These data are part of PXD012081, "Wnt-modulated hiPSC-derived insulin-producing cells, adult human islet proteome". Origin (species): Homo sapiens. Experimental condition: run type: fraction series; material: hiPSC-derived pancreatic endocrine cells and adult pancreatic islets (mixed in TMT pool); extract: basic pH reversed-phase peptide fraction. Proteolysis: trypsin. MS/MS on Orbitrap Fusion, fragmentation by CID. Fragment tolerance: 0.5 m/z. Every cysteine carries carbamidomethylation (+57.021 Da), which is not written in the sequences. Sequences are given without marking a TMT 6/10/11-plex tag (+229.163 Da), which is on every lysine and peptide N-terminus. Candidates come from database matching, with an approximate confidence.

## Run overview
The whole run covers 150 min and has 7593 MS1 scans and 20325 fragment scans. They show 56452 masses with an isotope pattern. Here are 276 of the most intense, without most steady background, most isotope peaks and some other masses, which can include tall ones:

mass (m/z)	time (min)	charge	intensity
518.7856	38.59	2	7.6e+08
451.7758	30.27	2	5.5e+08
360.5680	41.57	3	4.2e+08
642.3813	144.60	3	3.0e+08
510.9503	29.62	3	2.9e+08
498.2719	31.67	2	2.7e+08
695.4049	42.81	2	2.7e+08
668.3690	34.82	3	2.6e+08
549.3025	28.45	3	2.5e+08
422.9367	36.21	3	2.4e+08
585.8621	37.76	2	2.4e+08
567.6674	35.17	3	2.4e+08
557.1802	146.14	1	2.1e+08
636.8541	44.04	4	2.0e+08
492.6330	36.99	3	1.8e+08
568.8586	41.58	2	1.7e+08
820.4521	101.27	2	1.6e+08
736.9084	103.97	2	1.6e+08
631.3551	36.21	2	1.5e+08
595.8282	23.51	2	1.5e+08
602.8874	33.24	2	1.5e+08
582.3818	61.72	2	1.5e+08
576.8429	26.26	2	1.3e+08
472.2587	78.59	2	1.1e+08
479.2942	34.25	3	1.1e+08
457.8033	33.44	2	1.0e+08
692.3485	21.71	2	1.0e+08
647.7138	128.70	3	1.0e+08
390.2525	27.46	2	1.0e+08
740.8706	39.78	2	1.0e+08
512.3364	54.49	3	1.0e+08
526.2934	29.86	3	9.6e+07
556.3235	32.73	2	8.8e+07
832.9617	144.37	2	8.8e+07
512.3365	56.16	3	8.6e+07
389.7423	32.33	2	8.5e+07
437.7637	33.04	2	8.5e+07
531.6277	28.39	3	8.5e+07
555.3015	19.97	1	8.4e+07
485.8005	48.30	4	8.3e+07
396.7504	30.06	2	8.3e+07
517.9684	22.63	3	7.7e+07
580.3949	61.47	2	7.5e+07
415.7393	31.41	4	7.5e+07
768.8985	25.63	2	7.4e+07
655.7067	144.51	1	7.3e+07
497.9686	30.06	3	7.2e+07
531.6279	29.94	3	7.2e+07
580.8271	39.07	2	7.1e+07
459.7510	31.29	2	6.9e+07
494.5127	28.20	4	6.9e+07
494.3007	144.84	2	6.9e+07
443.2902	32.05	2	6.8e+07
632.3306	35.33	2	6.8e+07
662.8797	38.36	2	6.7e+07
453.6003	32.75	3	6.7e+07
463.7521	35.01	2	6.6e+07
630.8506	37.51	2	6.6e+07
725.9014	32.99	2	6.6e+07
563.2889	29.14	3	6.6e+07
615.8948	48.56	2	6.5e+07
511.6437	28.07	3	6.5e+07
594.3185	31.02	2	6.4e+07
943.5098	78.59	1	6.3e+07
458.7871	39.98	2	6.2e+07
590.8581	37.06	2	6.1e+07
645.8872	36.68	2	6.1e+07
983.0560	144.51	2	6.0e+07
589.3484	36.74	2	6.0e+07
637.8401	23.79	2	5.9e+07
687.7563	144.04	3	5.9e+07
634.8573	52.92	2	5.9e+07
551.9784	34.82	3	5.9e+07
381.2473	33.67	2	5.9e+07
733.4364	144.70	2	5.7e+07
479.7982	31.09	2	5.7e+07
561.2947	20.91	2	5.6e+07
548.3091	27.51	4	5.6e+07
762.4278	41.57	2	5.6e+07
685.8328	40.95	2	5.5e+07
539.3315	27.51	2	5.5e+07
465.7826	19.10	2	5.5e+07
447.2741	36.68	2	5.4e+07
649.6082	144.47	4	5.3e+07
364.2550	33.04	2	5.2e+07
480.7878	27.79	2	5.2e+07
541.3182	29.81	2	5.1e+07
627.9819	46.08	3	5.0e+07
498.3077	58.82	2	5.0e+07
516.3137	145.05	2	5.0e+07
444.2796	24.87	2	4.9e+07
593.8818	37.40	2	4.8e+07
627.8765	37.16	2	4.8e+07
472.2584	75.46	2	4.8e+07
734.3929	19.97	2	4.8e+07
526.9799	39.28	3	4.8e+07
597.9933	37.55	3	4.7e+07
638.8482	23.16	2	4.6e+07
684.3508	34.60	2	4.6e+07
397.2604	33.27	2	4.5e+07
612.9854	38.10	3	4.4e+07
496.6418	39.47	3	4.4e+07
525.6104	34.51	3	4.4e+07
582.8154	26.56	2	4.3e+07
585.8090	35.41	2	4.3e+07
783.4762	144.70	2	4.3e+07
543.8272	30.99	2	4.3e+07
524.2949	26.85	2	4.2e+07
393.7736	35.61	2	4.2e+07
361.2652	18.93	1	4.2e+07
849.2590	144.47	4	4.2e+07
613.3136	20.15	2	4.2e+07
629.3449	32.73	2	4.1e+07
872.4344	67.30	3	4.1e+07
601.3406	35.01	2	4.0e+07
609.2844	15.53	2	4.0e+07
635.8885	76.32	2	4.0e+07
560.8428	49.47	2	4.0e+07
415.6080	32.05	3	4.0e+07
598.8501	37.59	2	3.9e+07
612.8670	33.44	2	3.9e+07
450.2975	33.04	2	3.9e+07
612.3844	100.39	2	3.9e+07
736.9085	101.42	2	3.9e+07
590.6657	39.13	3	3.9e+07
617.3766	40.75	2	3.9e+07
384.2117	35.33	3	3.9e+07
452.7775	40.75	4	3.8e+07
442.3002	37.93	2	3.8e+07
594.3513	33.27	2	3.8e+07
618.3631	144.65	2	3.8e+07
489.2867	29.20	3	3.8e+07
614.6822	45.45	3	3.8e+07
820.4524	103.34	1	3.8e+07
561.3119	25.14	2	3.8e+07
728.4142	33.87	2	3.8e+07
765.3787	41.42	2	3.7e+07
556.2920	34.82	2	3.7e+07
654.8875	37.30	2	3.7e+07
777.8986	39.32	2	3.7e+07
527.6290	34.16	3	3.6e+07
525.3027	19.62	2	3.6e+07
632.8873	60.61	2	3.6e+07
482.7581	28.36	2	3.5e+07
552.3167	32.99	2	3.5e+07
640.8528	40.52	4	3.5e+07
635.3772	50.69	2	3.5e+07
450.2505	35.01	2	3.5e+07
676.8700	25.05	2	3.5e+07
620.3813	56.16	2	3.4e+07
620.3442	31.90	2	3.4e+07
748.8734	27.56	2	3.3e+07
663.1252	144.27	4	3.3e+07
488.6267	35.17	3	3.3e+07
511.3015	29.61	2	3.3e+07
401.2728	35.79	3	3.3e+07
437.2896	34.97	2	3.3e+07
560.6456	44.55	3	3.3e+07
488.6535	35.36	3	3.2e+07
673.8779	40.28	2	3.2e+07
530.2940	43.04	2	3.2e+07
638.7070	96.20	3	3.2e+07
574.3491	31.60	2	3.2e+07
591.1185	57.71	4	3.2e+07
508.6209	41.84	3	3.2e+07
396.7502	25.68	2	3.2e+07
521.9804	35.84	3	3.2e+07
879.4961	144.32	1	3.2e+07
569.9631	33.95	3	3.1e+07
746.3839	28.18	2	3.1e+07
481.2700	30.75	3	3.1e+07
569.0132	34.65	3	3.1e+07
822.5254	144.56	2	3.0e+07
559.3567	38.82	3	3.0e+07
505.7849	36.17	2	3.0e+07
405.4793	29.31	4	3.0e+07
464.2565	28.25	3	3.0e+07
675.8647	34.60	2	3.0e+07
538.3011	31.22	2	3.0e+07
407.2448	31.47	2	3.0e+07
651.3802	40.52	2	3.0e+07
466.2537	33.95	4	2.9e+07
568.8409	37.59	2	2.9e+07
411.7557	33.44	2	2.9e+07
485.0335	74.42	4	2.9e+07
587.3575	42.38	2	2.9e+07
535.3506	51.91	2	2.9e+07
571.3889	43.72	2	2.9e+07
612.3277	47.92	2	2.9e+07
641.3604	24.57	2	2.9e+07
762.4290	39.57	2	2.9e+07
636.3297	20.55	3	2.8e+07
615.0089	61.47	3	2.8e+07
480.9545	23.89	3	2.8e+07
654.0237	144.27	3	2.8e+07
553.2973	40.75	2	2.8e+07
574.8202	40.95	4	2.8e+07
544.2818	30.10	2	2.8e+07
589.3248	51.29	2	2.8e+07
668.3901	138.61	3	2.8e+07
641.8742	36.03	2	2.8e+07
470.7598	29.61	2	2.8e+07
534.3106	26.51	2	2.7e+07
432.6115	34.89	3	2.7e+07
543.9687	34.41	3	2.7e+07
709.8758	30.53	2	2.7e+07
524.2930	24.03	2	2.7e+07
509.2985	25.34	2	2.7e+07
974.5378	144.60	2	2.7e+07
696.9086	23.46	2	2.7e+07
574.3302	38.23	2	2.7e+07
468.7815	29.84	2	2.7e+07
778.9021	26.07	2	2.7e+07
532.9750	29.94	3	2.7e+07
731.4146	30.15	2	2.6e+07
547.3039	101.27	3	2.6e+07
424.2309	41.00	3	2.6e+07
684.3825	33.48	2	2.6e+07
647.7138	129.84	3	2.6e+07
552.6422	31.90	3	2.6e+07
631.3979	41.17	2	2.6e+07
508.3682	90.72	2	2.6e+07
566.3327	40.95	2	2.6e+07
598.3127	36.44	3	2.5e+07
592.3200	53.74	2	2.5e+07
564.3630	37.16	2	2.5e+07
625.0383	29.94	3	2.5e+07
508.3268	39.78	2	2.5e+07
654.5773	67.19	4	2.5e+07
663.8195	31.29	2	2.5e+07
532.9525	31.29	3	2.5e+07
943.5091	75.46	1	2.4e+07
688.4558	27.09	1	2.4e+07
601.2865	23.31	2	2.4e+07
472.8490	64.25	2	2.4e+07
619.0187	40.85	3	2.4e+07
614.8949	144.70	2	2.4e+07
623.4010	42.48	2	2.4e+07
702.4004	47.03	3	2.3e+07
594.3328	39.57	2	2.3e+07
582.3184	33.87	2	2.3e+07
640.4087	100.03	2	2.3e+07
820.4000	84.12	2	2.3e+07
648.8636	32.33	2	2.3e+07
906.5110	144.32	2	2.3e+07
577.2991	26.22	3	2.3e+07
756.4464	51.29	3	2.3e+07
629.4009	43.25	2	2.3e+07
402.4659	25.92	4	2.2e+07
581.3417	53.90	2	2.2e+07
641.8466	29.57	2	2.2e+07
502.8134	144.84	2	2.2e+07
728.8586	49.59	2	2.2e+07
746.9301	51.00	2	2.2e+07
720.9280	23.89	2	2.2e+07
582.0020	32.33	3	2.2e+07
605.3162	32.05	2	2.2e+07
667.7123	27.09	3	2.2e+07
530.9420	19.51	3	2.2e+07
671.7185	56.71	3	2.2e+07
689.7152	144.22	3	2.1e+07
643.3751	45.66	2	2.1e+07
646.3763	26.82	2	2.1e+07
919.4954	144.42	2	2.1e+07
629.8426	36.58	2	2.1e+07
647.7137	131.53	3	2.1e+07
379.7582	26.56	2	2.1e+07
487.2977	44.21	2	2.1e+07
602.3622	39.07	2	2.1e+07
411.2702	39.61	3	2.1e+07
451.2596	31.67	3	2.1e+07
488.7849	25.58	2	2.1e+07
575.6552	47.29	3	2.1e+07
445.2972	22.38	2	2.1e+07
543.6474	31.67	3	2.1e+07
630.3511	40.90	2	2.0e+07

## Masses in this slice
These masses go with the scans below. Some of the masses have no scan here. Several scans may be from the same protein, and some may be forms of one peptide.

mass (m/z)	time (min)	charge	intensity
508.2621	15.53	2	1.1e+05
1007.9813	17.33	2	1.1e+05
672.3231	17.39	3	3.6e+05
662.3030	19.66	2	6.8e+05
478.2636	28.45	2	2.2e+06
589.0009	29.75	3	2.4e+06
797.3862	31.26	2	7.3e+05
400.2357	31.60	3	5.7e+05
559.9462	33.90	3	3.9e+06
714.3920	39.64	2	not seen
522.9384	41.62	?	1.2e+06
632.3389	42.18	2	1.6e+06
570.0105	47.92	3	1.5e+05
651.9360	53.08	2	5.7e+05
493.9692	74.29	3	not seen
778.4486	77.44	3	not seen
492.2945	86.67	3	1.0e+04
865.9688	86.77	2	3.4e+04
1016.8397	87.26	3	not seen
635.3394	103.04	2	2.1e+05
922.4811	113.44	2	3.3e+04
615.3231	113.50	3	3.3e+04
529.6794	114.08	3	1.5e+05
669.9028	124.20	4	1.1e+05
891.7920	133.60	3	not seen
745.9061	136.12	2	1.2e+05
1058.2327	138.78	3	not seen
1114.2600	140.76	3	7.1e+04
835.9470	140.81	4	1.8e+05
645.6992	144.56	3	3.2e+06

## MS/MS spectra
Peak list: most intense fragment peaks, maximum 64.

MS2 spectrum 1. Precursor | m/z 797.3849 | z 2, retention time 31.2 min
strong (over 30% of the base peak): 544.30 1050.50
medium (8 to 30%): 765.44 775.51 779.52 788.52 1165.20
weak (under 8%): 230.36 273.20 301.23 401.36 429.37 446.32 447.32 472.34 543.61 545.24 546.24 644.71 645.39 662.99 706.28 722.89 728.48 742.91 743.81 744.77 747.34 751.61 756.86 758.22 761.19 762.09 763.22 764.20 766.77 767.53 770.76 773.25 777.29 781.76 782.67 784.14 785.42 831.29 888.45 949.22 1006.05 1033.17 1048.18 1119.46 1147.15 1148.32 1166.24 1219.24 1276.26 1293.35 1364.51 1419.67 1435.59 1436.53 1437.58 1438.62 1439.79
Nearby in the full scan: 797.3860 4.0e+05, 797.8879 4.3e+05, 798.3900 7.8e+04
Peaks accounted for: [(763.22, "y(7)+"), (1050.50, "y(9)+ +TW"), (1165.20, "y(10)+ +N(deam)"), (301.23, "b(1)+ +A"), (429.37, "b(2)+ +Q"), (544.30, "b(3)+ +N(deam)"), (645.39, "b(4)+ +T"), (831.29, "b(5)+ +W"), (888.45, "b(6)+ +G"), (1419.67, "b(11)+"), (472.34, "y(4)-NH3+"), (273.20, "a(1)+"), (788.52, "precursor-H2O++"), (545.24, "b(3)+ M+1"), (764.20, "y(7)+ M+1"), (1166.24, "y(10)+ M+1")]
Proposed sequence: AQN(deam)TWGCGNSLR 99%
Source protein: Prelamin-A/C (LMNA, P02545)

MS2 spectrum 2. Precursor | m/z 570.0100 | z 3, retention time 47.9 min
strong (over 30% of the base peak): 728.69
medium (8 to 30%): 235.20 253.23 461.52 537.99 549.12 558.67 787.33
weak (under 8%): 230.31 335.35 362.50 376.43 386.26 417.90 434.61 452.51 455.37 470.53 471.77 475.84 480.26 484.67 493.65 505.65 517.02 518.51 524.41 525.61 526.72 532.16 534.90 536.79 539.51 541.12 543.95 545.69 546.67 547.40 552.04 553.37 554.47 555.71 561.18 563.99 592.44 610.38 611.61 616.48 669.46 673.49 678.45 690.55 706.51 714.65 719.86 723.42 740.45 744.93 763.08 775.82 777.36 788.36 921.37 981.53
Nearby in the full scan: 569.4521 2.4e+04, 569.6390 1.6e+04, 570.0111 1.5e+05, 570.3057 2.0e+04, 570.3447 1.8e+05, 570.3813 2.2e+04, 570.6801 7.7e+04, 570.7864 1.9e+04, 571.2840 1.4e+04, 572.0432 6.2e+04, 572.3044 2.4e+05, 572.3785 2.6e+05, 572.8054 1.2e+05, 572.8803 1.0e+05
Peaks accounted for: [(253.23, "y(2)+ +PH"), (610.38, "y(3)+ +K"), (723.42, "y(4)+ +I"), (461.52, "y(6)++ +PT"), (518.51, "y(7)++ +N"), (616.48, "b(4)+"), (673.49, "b(5)+ +G"), (787.33, "b(6)+ +N"), (728.69, "b(10)++"), (235.20, "y(2)-H2O+"), (537.99, "y(8)-H2O++"), (788.36, "b(6)+ M+1")]
Proposed sequence: VTSVGNPTIKPH 99%
Source protein: Rho guanine nucleotide exchange factor 7 (ARHGEF7, Q14155)

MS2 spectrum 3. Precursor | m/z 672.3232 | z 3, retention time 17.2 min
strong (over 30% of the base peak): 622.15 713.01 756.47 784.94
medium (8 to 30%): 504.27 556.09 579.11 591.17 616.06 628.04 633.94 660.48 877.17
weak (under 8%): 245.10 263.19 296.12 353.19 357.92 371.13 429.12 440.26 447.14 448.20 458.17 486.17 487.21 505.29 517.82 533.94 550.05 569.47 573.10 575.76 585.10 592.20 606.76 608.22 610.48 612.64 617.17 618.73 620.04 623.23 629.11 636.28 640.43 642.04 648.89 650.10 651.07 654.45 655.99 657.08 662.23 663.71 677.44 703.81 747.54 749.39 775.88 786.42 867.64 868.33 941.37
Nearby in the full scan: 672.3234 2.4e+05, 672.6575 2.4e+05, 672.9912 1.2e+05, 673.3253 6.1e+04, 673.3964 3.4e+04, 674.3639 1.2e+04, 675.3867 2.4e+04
Peaks accounted for: [(447.14, "y(4)+"), (504.27, "y(5)+ +G"), (591.17, "y(6)+ +S"), (749.39, "y(8)+ +SA"), (533.94, "b(9)++"), (569.47, "b(10)++ +A"), (633.94, "b(11)++ +E"), (677.44, "b(12)++ +S"), (713.01, "b(13)++ +A"), (756.47, "b(14)++ +S"), (784.94, "b(15)++ +G"), (877.17, "b(17)++ +PS"), (573.10, "y(6)-H2O+"), (448.20, "y(4)+ M+1"), (505.29, "y(5)+ M+1"), (592.20, "y(6)+ M+1")]
Proposed sequence: AGEARPGPTAESASGPSED 99%
Source protein: Sequestosome-1 (SQSTM1, Q13501)

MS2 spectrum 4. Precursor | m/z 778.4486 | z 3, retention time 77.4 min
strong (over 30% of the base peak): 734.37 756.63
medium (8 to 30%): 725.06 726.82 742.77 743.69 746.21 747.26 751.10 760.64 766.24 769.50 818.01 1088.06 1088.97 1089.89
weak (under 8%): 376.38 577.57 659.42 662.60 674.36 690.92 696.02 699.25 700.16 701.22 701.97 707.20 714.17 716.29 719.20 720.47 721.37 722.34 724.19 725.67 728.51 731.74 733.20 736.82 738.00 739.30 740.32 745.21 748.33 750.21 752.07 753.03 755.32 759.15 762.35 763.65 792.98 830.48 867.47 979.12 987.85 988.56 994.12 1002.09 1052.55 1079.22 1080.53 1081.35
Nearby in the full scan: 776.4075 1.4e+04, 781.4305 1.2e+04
Peaks accounted for: none made
Proposed sequence: no peptide assigned

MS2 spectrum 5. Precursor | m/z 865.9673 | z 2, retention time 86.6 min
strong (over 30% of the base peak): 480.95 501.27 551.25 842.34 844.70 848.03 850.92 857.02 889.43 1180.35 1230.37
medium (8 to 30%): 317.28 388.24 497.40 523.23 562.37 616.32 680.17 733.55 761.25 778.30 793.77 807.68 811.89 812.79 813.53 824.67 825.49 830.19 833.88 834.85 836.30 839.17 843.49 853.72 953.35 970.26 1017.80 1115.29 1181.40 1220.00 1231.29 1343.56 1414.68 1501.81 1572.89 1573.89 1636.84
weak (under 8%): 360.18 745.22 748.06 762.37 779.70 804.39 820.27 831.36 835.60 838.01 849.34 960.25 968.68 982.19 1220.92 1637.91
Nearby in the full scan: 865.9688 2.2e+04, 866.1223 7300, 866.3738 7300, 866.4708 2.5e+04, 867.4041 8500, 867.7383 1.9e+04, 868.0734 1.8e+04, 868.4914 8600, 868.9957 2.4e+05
Peaks accounted for: [(501.27, "y(4)+"), (616.32, "y(5)+ +D"), (745.22, "y(6)+ +E"), (842.34, "y(7)+ +P"), (970.26, "y(8)+ +Q"), (1180.35, "y(10)+ +PL"), (1343.56, "y(11)+ +Y"), (1414.68, "y(12)+ +A"), (317.28, "b(1)+ +S"), (388.24, "b(2)+ +A"), (551.25, "b(3)+ +Y"), (761.25, "b(5)+ +PL"), (889.43, "b(6)+ +Q"), (1115.29, "b(8)+ +PE"), (1230.37, "b(9)+ +D"), (953.35, "y(8)-NH3+"), (968.68, "b(7)-H2O+"), (360.18, "a(2)+"), (523.23, "a(3)+"), (857.02, "precursor-H2O++"), (762.37, "b(5)+ M+1"), (843.49, "y(7)+ M+1"), (1181.40, "y(10)+ M+1"), (1231.29, "b(9)+ M+1")]
Proposed sequence: SAYPLQPEDVNLR 99%
Source protein: N-acetylneuraminate-9-phosphate synthase (NANS, Q9NR45)

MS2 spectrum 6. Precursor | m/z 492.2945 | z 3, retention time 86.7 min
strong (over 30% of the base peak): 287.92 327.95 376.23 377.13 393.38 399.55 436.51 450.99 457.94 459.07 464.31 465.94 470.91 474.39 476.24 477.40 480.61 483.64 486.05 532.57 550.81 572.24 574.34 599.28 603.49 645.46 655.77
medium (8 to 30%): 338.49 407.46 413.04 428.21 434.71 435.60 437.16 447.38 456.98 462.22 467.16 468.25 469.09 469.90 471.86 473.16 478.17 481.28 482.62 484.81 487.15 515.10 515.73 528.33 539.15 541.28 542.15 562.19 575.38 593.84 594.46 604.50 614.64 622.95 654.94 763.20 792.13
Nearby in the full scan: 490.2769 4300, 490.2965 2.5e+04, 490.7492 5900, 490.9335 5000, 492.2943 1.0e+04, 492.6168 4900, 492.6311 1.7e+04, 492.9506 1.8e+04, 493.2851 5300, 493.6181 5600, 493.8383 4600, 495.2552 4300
Peaks accounted for: none made
Proposed sequence: no peptide assigned

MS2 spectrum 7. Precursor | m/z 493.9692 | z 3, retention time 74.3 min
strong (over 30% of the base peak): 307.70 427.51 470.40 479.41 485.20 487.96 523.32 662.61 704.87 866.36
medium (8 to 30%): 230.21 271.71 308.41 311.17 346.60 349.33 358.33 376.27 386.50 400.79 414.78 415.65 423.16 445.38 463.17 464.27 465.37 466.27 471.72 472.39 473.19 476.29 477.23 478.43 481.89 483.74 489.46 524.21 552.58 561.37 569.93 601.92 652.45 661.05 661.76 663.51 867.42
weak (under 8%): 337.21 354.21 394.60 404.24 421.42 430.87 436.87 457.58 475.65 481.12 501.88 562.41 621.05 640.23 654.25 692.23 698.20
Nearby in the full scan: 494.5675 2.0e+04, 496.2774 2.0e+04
Peaks accounted for: [(376.27, "y(1)+ +K"), (523.32, "y(2)+ +F"), (652.45, "y(3)+ +E"), (866.36, "y(5)+ +TL"), (307.70, "b(3)++ +RLD"), (414.78, "b(5)++ +TL"), (479.41, "b(6)++ +E"), (349.33, "b(4)-H2O++"), (470.40, "b(6)-H2O++"), (487.96, "precursor-H2O+++"), (524.21, "y(2)+ M+1"), (867.42, "y(5)+ M+1")]
Proposed sequence: RLDTLEFK 99%
Source protein: Lysine-specific demethylase RSBN1L (RSBN1L, Q6PCB5)

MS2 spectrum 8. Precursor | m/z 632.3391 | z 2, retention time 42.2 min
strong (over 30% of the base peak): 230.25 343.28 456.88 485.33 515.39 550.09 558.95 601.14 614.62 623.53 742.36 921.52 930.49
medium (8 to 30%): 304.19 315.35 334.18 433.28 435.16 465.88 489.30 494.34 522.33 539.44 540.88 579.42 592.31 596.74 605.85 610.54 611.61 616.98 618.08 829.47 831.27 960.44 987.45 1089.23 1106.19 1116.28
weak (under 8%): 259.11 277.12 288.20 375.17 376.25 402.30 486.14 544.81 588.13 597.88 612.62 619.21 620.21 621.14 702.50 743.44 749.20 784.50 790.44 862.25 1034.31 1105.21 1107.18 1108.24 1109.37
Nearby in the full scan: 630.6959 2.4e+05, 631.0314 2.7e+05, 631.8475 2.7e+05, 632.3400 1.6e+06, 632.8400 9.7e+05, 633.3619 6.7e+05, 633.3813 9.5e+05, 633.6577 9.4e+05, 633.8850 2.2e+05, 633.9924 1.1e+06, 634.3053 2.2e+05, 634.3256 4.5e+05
Peaks accounted for: [(277.12, "y(2)+ +EE"), (334.18, "y(3)+ +G"), (435.16, "y(4)+ +T"), (522.33, "y(5)+ +S"), (749.20, "y(7)+ +IN"), (862.25, "y(8)+ +L"), (402.30, "b(2)+ +TA"), (515.39, "b(3)+ +L"), (742.36, "b(5)+ +IN"), (829.47, "b(6)+ +S"), (930.49, "b(7)+ +T"), (987.45, "b(8)+ +G"), (259.11, "y(2)-H2O+"), (610.54, "b(4)-H2O+"), (623.53, "precursor-H2O++"), (611.61, "b(4)-H2O+ M+1"), (743.44, "b(5)+ M+1")]
Proposed sequence: TALINSTGEE 90%
Source protein: Prelamin-A/C (LMNA, P02545)

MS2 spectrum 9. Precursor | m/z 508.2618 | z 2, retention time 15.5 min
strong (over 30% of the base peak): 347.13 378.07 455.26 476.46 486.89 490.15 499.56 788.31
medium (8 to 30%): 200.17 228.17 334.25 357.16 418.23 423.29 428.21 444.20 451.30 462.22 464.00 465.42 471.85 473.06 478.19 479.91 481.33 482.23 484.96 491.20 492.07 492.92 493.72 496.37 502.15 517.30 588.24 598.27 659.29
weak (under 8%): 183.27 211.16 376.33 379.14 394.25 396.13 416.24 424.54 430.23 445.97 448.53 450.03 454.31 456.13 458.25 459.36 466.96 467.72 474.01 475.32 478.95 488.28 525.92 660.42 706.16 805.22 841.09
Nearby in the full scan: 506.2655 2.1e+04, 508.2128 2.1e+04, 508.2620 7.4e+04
Peaks accounted for: none made
Proposed sequence: unassigned

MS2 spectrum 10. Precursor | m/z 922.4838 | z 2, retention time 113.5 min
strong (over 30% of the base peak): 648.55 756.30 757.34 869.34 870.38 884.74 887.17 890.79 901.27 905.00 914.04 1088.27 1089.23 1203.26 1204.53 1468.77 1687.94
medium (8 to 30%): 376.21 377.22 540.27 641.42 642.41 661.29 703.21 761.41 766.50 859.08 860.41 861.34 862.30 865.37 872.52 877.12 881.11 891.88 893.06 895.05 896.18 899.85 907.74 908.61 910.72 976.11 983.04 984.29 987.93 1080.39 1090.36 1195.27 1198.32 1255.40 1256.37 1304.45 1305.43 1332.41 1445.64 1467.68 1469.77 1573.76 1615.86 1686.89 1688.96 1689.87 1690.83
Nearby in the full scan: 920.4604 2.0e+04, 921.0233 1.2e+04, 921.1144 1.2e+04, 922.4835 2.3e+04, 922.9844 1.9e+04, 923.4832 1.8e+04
Peaks accounted for: [(1088.27, "y(9)+"), (1203.26, "y(10)+ +D"), (1304.45, "y(11)+ +T"), (1467.68, "y(12)+ +Y"), (377.22, "b(1)+ +F"), (540.27, "b(2)+ +Y"), (756.30, "b(4)+ +TD"), (869.34, "b(5)+ +L"), (983.04, "b(6)+ +N"), (914.04, "precursor-NH3++"), (757.34, "b(4)+ M+1")]
Proposed sequence: FYTDLNGYQIQPR 98%
Source protein: Alpha-mannosidase 2 (MAN2A1, Q16706)

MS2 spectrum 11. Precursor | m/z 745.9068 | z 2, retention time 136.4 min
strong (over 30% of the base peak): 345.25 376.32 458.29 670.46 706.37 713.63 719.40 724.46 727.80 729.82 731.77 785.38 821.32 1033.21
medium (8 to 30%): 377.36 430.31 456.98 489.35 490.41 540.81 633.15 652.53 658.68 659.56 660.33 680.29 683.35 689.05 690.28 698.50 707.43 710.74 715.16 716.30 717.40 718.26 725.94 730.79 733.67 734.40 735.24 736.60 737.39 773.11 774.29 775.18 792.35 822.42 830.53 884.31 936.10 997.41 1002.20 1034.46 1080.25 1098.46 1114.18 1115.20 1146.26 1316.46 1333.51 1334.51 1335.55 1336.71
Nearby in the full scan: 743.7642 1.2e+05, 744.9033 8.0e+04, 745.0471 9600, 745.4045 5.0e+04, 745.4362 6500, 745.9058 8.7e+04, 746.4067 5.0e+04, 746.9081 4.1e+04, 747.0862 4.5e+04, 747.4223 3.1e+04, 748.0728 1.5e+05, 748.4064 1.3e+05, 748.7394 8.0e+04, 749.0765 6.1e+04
Peaks accounted for: [(706.37, "y(6)+"), (821.32, "y(7)+ +D"), (1033.21, "y(9)+ +PD"), (345.25, "b(1)+ +D"), (458.29, "b(2)+ +L"), (670.46, "b(4)+ +PD"), (785.38, "b(5)+ +D"), (884.31, "b(6)+ +V"), (997.41, "b(7)+ +I"), (1098.46, "b(8)+ +T"), (1316.46, "b(10)+ +FA"), (430.31, "a(2)+"), (707.43, "y(6)+ M+1"), (822.42, "y(7)+ M+1")]
Proposed sequence: DLPDDVITFAR 99%
Source protein: Semaphorin-3A (SEMA3A, Q14563)

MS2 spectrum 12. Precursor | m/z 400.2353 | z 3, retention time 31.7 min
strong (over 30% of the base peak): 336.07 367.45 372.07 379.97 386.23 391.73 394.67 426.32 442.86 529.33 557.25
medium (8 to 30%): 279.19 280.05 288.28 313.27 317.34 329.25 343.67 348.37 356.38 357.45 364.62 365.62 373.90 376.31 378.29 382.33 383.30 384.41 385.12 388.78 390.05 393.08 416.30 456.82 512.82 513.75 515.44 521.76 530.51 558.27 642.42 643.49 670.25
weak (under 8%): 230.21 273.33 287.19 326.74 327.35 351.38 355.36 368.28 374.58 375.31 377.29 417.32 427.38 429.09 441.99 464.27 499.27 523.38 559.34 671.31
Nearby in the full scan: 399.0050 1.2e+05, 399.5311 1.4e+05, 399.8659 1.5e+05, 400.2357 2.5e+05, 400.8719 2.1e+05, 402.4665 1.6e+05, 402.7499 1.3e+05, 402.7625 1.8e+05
Peaks accounted for: [(426.32, "y(3)+ +NHR"), (557.25, "y(4)+ +M"), (279.19, "y(4)++"), (670.25, "y(5)+ +I"), (336.07, "y(5)++"), (441.99, "y(7)++ +VI"), (416.30, "b(2)+ +SV"), (529.33, "b(3)+ +I"), (642.42, "b(4)+ +I"), (512.82, "b(7)++ +MNH"), (417.32, "b(2)+ M+1"), (427.38, "y(3)+ M+1"), (530.51, "b(3)+ M+1"), (558.27, "y(4)+ M+1"), (643.49, "b(4)+ M+1"), (671.31, "y(5)+ M+1")]
Proposed sequence: SVIIMNHR 95%
Source protein: Lysocardiolipin acyltransferase 1 (LCLAT1, Q6UWP7)

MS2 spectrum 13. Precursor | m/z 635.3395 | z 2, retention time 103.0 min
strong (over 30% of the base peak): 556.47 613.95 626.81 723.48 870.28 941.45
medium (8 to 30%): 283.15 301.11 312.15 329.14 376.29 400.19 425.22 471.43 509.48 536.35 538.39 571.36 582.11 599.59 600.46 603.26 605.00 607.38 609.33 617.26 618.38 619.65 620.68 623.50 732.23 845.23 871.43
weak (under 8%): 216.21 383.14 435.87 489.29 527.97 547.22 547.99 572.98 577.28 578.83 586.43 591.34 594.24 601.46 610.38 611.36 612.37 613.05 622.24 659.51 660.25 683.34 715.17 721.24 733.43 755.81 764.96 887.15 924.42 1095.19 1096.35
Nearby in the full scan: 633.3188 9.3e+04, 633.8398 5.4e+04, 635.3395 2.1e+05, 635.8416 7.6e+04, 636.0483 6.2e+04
Peaks accounted for: none made
Proposed sequence: no reliable match

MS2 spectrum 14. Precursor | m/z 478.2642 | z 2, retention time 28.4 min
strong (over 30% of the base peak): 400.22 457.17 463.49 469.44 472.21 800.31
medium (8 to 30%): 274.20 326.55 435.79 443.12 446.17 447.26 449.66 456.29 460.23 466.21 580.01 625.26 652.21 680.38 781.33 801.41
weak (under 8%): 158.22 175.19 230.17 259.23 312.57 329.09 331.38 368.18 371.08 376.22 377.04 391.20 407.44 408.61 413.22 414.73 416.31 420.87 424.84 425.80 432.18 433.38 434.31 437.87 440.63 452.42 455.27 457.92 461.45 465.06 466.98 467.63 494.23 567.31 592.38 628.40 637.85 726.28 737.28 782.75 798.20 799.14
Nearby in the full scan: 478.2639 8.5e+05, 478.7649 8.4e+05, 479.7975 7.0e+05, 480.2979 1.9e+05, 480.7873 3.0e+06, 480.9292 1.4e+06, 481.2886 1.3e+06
Peaks accounted for: none made
Proposed sequence: no confident match

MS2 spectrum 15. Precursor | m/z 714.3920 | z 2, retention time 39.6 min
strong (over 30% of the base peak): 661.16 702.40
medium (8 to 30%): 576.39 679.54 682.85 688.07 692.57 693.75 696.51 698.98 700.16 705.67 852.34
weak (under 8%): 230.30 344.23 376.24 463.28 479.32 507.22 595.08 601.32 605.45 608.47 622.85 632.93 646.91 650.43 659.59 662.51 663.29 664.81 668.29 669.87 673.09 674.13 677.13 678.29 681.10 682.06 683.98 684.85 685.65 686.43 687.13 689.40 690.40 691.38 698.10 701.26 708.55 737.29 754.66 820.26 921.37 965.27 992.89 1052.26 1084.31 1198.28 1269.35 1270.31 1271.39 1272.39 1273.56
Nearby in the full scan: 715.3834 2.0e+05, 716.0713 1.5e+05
Peaks accounted for: [(376.24, "y(1)+ +K"), (463.28, "y(2)+ +S"), (576.39, "y(3)+ +L"), (691.38, "y(4)+ +D"), (921.37, "y(6)+ +TE"), (344.23, "b(1)+ +N"), (507.22, "b(2)+ +Y"), (608.47, "b(3)+ +T"), (737.29, "b(4)+ +E"), (852.34, "b(5)+ +D"), (479.32, "a(2)+"), (705.67, "precursor-H2O++")]
Proposed sequence: NYTEDLSK 99%
Source protein: BLOC-2 complex member HPS3 (HPS3, Q969F9)

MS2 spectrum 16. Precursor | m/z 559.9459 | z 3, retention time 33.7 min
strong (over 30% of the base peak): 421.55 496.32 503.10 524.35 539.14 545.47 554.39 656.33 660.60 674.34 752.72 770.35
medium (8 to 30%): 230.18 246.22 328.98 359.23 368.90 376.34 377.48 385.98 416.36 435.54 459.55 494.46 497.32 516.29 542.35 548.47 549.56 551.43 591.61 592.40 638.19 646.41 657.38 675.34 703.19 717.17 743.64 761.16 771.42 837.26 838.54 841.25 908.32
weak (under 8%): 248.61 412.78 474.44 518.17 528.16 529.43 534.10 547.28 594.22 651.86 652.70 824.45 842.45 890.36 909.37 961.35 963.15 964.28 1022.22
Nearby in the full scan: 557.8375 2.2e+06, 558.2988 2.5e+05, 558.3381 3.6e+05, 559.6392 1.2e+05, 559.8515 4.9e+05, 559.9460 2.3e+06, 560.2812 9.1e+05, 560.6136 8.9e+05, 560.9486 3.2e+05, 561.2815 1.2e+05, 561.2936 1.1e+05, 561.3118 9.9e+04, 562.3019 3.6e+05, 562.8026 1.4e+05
Peaks accounted for: [(474.44, "y(4)+"), (503.10, "y(8)++"), (660.60, "y(11)++ +VGC"), (674.34, "b(4)+"), (752.72, "b(11)++"), (651.86, "y(11)-H2O++"), (496.32, "b(3)-H2O+"), (656.33, "b(4)-H2O+"), (554.39, "precursor-H2O+++"), (657.38, "b(4)-H2O+ M+1"), (675.34, "b(4)+ M+1")]
Proposed sequence: QVGCDHDYVSLR 40%
Source protein: Ovochymase-1 (OVCH1, Q7RTY7), if the peptide is right

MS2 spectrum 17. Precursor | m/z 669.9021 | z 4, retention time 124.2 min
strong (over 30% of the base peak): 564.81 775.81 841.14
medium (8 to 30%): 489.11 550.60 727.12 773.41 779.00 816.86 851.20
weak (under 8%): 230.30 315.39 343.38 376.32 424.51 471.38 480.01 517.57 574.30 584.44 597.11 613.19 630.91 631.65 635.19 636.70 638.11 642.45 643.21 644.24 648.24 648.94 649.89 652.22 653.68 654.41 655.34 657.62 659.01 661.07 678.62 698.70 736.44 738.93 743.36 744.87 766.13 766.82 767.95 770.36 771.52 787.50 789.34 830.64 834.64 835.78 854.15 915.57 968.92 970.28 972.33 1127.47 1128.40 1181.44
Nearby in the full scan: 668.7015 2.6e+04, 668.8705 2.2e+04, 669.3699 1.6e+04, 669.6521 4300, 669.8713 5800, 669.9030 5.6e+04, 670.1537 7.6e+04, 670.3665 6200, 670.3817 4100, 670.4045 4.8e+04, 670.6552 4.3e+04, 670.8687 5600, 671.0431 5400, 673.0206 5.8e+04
Peaks accounted for: [(376.32, "y(1)+ +K"), (489.11, "y(4)++ +ENK"), (678.62, "y(7)++ +YTD"), (727.12, "y(8)++ +P"), (775.81, "y(9)++ +P"), (779.00, "y(13)+++"), (343.38, "b(1)+ +I"), (471.38, "b(2)+ +Q"), (584.44, "b(3)+ +L"), (770.36, "b(4)+ +W"), (564.81, "b(5)++ +K"), (851.20, "b(10)++"), (915.57, "b(11)++ +E"), (830.64, "y(3)-NH3+"), (771.52, "b(4)+ M+1")]
Proposed sequence: IQLWKPPYTDENKK 99%
Source protein: NEDD8 ultimate buster 1 (NUB1, Q9Y5A7)

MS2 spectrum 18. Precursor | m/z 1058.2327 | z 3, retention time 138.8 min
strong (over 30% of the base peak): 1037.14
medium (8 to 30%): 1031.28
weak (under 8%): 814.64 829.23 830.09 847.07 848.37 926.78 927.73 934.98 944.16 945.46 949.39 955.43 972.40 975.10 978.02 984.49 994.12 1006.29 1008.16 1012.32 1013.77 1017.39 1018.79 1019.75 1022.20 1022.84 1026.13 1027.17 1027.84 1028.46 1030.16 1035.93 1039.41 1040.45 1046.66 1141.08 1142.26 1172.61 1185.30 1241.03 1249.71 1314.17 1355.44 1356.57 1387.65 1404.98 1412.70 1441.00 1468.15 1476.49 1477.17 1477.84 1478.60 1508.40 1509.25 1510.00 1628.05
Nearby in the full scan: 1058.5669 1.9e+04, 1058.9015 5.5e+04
Peaks accounted for: [(1172.61, "b(17)++")]
Proposed sequence: AVM(ox)EQSGAWVQLSQKPEGINLQER 90%
Source protein: RNA-binding protein Nova-2 (NOVA2, Q9UNW9)

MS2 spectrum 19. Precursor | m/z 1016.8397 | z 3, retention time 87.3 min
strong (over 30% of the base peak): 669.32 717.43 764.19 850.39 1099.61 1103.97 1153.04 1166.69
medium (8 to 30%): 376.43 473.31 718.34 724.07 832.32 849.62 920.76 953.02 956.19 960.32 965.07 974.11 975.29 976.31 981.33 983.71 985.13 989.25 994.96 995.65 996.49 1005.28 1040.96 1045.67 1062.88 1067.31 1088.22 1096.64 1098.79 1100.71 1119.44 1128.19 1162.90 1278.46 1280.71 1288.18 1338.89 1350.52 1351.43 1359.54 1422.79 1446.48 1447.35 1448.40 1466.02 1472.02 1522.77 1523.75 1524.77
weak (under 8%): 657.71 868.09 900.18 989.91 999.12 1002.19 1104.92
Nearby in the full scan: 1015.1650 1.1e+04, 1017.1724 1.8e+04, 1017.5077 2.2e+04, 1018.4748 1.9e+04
Peaks accounted for: [(376.43, "y(1)+ +K"), (717.43, "y(5)+"), (832.32, "y(6)+ +N(deam)"), (473.31, "y(7)++ +L"), (1522.77, "y(13)+"), (868.09, "y(15)++ +PD"), (981.33, "y(17)++ +AR"), (1278.46, "y(22)++"), (1359.54, "y(23)++ +Y"), (657.71, "b(9)++"), (764.19, "b(11)++ +PD"), (850.39, "b(13)++ +GD"), (1166.69, "b(19)++"), (1280.71, "b(22)++ +GGN"), (1119.44, "y(9)+ or y(19)++"), (718.34, "y(5)+ M+1"), (1523.75, "y(13)+ M+1")]
Proposed sequence: TYTESYIARPDGDCASSLN(deam)GGNIK 98%
Source protein: Zinc finger C2HC domain-containing protein 1A (ZC2HC1A, Q96GY0)

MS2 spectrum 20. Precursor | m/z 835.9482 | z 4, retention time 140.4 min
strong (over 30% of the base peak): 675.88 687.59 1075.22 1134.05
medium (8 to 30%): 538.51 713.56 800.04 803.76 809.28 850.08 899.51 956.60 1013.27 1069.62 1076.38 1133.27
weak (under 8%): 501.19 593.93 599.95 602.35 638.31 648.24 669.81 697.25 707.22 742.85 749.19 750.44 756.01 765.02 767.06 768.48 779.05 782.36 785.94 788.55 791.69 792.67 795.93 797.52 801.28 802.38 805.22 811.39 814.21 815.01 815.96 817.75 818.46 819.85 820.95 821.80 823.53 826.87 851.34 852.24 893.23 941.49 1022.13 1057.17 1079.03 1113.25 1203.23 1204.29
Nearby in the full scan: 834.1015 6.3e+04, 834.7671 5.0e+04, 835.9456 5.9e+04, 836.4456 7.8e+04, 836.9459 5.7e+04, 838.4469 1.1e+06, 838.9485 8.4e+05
Peaks accounted for: [(749.19, "y(6)+"), (850.08, "y(7)+ +T"), (1075.22, "y(9)+ +PQ"), (538.51, "y(9)++"), (1203.23, "y(10)+ +Q"), (809.28, "y(19)+++"), (697.25, "b(4)+"), (687.59, "b(8)++"), (800.04, "b(10)++ +PE"), (899.51, "b(12)++ +VV"), (956.60, "b(13)++ +N"), (1013.27, "b(14)++ +I"), (1069.62, "b(15)++ +L"), (1134.05, "b(16)++ +Q"), (1076.38, "y(9)+ M+1"), (1204.29, "y(10)+ M+1")]
Proposed sequence: EIPQAM(ox)TKPEVVNILQPQTTM(ox)NPDR 99%
Source protein: RNA-binding protein Nova-2 (NOVA2, Q9UNW9)

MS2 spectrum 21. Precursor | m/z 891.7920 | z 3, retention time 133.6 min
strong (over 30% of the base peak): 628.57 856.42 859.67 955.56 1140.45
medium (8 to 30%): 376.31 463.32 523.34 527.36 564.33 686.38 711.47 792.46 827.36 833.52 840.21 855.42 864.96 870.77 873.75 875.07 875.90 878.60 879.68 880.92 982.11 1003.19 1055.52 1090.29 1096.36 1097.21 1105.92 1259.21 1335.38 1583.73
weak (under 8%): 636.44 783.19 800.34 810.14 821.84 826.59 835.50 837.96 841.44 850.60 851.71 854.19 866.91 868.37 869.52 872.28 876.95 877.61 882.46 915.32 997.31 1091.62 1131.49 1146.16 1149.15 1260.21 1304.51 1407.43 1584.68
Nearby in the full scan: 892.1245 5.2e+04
Peaks accounted for: [(376.31, "y(1)+ +K"), (463.32, "y(2)+ +S"), (564.33, "y(3)+ +T"), (711.47, "y(4)+ +F"), (859.67, "y(13)++"), (527.36, "b(3)+ +SPL"), (628.57, "b(4)+ +T"), (955.56, "b(7)+ +PET"), (1583.73, "b(13)+"), (792.46, "b(13)++"), (982.11, "b(16)++ +SYE"), (1055.52, "b(17)++ +F"), (1105.92, "b(18)++ +T"), (1140.45, "b(19)-H2O++"), (826.59, "a(6)+"), (1584.68, "b(13)+ M+1")]
Proposed sequence: SPLTPETPSSEEVSYEFTSK 99%
Source protein: Ankyrin-3 (ANK3, Q12955)

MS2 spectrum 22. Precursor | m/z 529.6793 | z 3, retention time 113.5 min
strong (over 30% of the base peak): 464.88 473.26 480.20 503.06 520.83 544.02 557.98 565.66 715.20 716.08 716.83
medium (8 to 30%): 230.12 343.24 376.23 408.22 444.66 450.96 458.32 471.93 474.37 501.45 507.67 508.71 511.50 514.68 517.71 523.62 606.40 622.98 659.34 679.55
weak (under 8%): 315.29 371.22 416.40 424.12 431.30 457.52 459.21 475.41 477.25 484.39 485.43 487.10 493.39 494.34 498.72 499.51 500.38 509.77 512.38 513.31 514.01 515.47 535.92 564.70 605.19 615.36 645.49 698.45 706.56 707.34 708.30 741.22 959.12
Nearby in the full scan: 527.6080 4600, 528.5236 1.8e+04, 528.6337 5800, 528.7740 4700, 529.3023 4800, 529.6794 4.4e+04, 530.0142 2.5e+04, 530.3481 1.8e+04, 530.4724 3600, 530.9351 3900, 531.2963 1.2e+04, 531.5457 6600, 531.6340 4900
Peaks accounted for: [(376.23, "y(1)+ +K"), (473.26, "y(2)+ +P"), (659.34, "y(3)+ +W"), (565.66, "y(5)++ +KI"), (622.98, "y(6)++ +D"), (343.24, "b(1)+ +L"), (458.32, "b(2)+ +D"), (408.22, "b(3)++ +K"), (464.88, "b(4)++ +I"), (557.98, "b(5)++ +W"), (606.40, "b(6)++ +P"), (315.29, "a(1)+"), (523.62, "precursor-H2O+++"), (459.21, "b(2)+ M+1"), (474.37, "y(2)+ M+1")]
Proposed sequence: LDKIWPK 50%; or IDKIWPK 50%
Source protein: Plasma membrane calcium-transporting ATPase 4 (ATP2B4, P23634) (or a close relative)

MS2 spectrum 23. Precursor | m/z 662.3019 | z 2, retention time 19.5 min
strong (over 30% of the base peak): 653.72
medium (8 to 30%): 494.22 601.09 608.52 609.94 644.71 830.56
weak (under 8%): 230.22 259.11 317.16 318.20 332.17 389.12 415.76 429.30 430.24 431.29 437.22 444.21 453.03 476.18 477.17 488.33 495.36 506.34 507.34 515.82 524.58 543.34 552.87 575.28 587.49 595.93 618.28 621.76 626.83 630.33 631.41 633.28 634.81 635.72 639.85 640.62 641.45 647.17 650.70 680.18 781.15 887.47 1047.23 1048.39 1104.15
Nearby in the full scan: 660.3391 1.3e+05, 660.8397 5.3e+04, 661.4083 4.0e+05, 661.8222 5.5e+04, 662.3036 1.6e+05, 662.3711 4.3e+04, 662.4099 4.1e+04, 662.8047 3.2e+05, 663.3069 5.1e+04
Peaks accounted for: [(437.22, "y(4)+"), (494.22, "y(5)+ +G"), (680.18, "y(6)+ +W"), (543.34, "b(3)+ +AQN"), (644.71, "b(4)+ +T"), (830.56, "b(5)+ +W"), (887.47, "b(6)+ +G"), (476.18, "y(5)-H2O+"), (477.17, "y(5)-NH3+"), (653.72, "precursor-H2O++"), (495.36, "y(5)+ M+1")]
Proposed sequence: AQNTWGCGNS 99%
Source protein: Prelamin-A/C (LMNA, P02545)

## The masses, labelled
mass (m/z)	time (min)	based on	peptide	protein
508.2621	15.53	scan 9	unknown	-
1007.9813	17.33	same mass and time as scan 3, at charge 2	AGEARPGPTAESASGPSED	SQSTM1
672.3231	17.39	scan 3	AGEARPGPTAESASGPSED	SQSTM1
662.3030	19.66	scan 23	AQNTWGCGNS	LMNA
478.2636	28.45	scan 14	unknown	-
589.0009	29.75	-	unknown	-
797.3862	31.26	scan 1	AQN(deam)TWGCGNSLR	LMNA
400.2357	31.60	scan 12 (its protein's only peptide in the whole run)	SVIIMNHR	LCLAT1 (rests on one peptide)
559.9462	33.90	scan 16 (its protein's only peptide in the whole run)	QVGCDHDYVSLR (only a guess)	OVCH1, if the peptide is right (rests on one peptide)
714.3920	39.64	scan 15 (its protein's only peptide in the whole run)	NYTEDLSK	HPS3 (rests on one peptide)
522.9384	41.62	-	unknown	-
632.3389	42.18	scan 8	TALINSTGEE	LMNA
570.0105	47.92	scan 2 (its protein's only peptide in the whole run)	VTSVGNPTIKPH	ARHGEF7 (rests on one peptide)
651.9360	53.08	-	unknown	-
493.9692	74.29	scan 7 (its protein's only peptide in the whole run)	RLDTLEFK	RSBN1L (rests on one peptide)
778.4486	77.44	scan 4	unknown	-
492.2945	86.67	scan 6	unknown	-
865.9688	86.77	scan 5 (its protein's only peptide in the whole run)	SAYPLQPEDVNLR	NANS (rests on one peptide)
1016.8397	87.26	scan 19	TYTESYIARPDGDCASSLN(deam)GGNIK	ZC2HC1A
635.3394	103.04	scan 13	unknown	-
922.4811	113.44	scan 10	FYTDLNGYQIQPR	MAN2A1
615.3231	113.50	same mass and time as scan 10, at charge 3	FYTDLNGYQIQPR	MAN2A1
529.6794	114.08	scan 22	LDKIWPK (I or L uncertain)	ATP2B4 (or a close relative)
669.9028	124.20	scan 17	IQLWKPPYTDENKK	NUB1
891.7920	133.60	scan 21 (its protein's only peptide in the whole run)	SPLTPETPSSEEVSYEFTSK	ANK3 (rests on one peptide)
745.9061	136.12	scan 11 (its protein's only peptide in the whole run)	DLPDDVITFAR	SEMA3A (rests on one peptide)
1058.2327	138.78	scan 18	AVM(ox)EQSGAWVQLSQKPEGINLQER	NOVA2
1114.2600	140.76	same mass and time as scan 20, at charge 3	EIPQAM(ox)TKPEVVNILQPQTTM(ox)NPDR	NOVA2
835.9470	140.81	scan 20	EIPQAM(ox)TKPEVVNILQPQTTM(ox)NPDR	NOVA2
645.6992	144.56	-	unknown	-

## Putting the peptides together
- Scans 1, 8 and 23: 3 peptides of Prelamin-A/C (LMNA, P02545). These scans cover residues 516-537 of its 664 residues.
- Scans 18 and 20: 2 peptides of RNA-binding protein Nova-2 (NOVA2, Q9UNW9). These scans cover residues 105-129 and 155-178 of its 492 residues.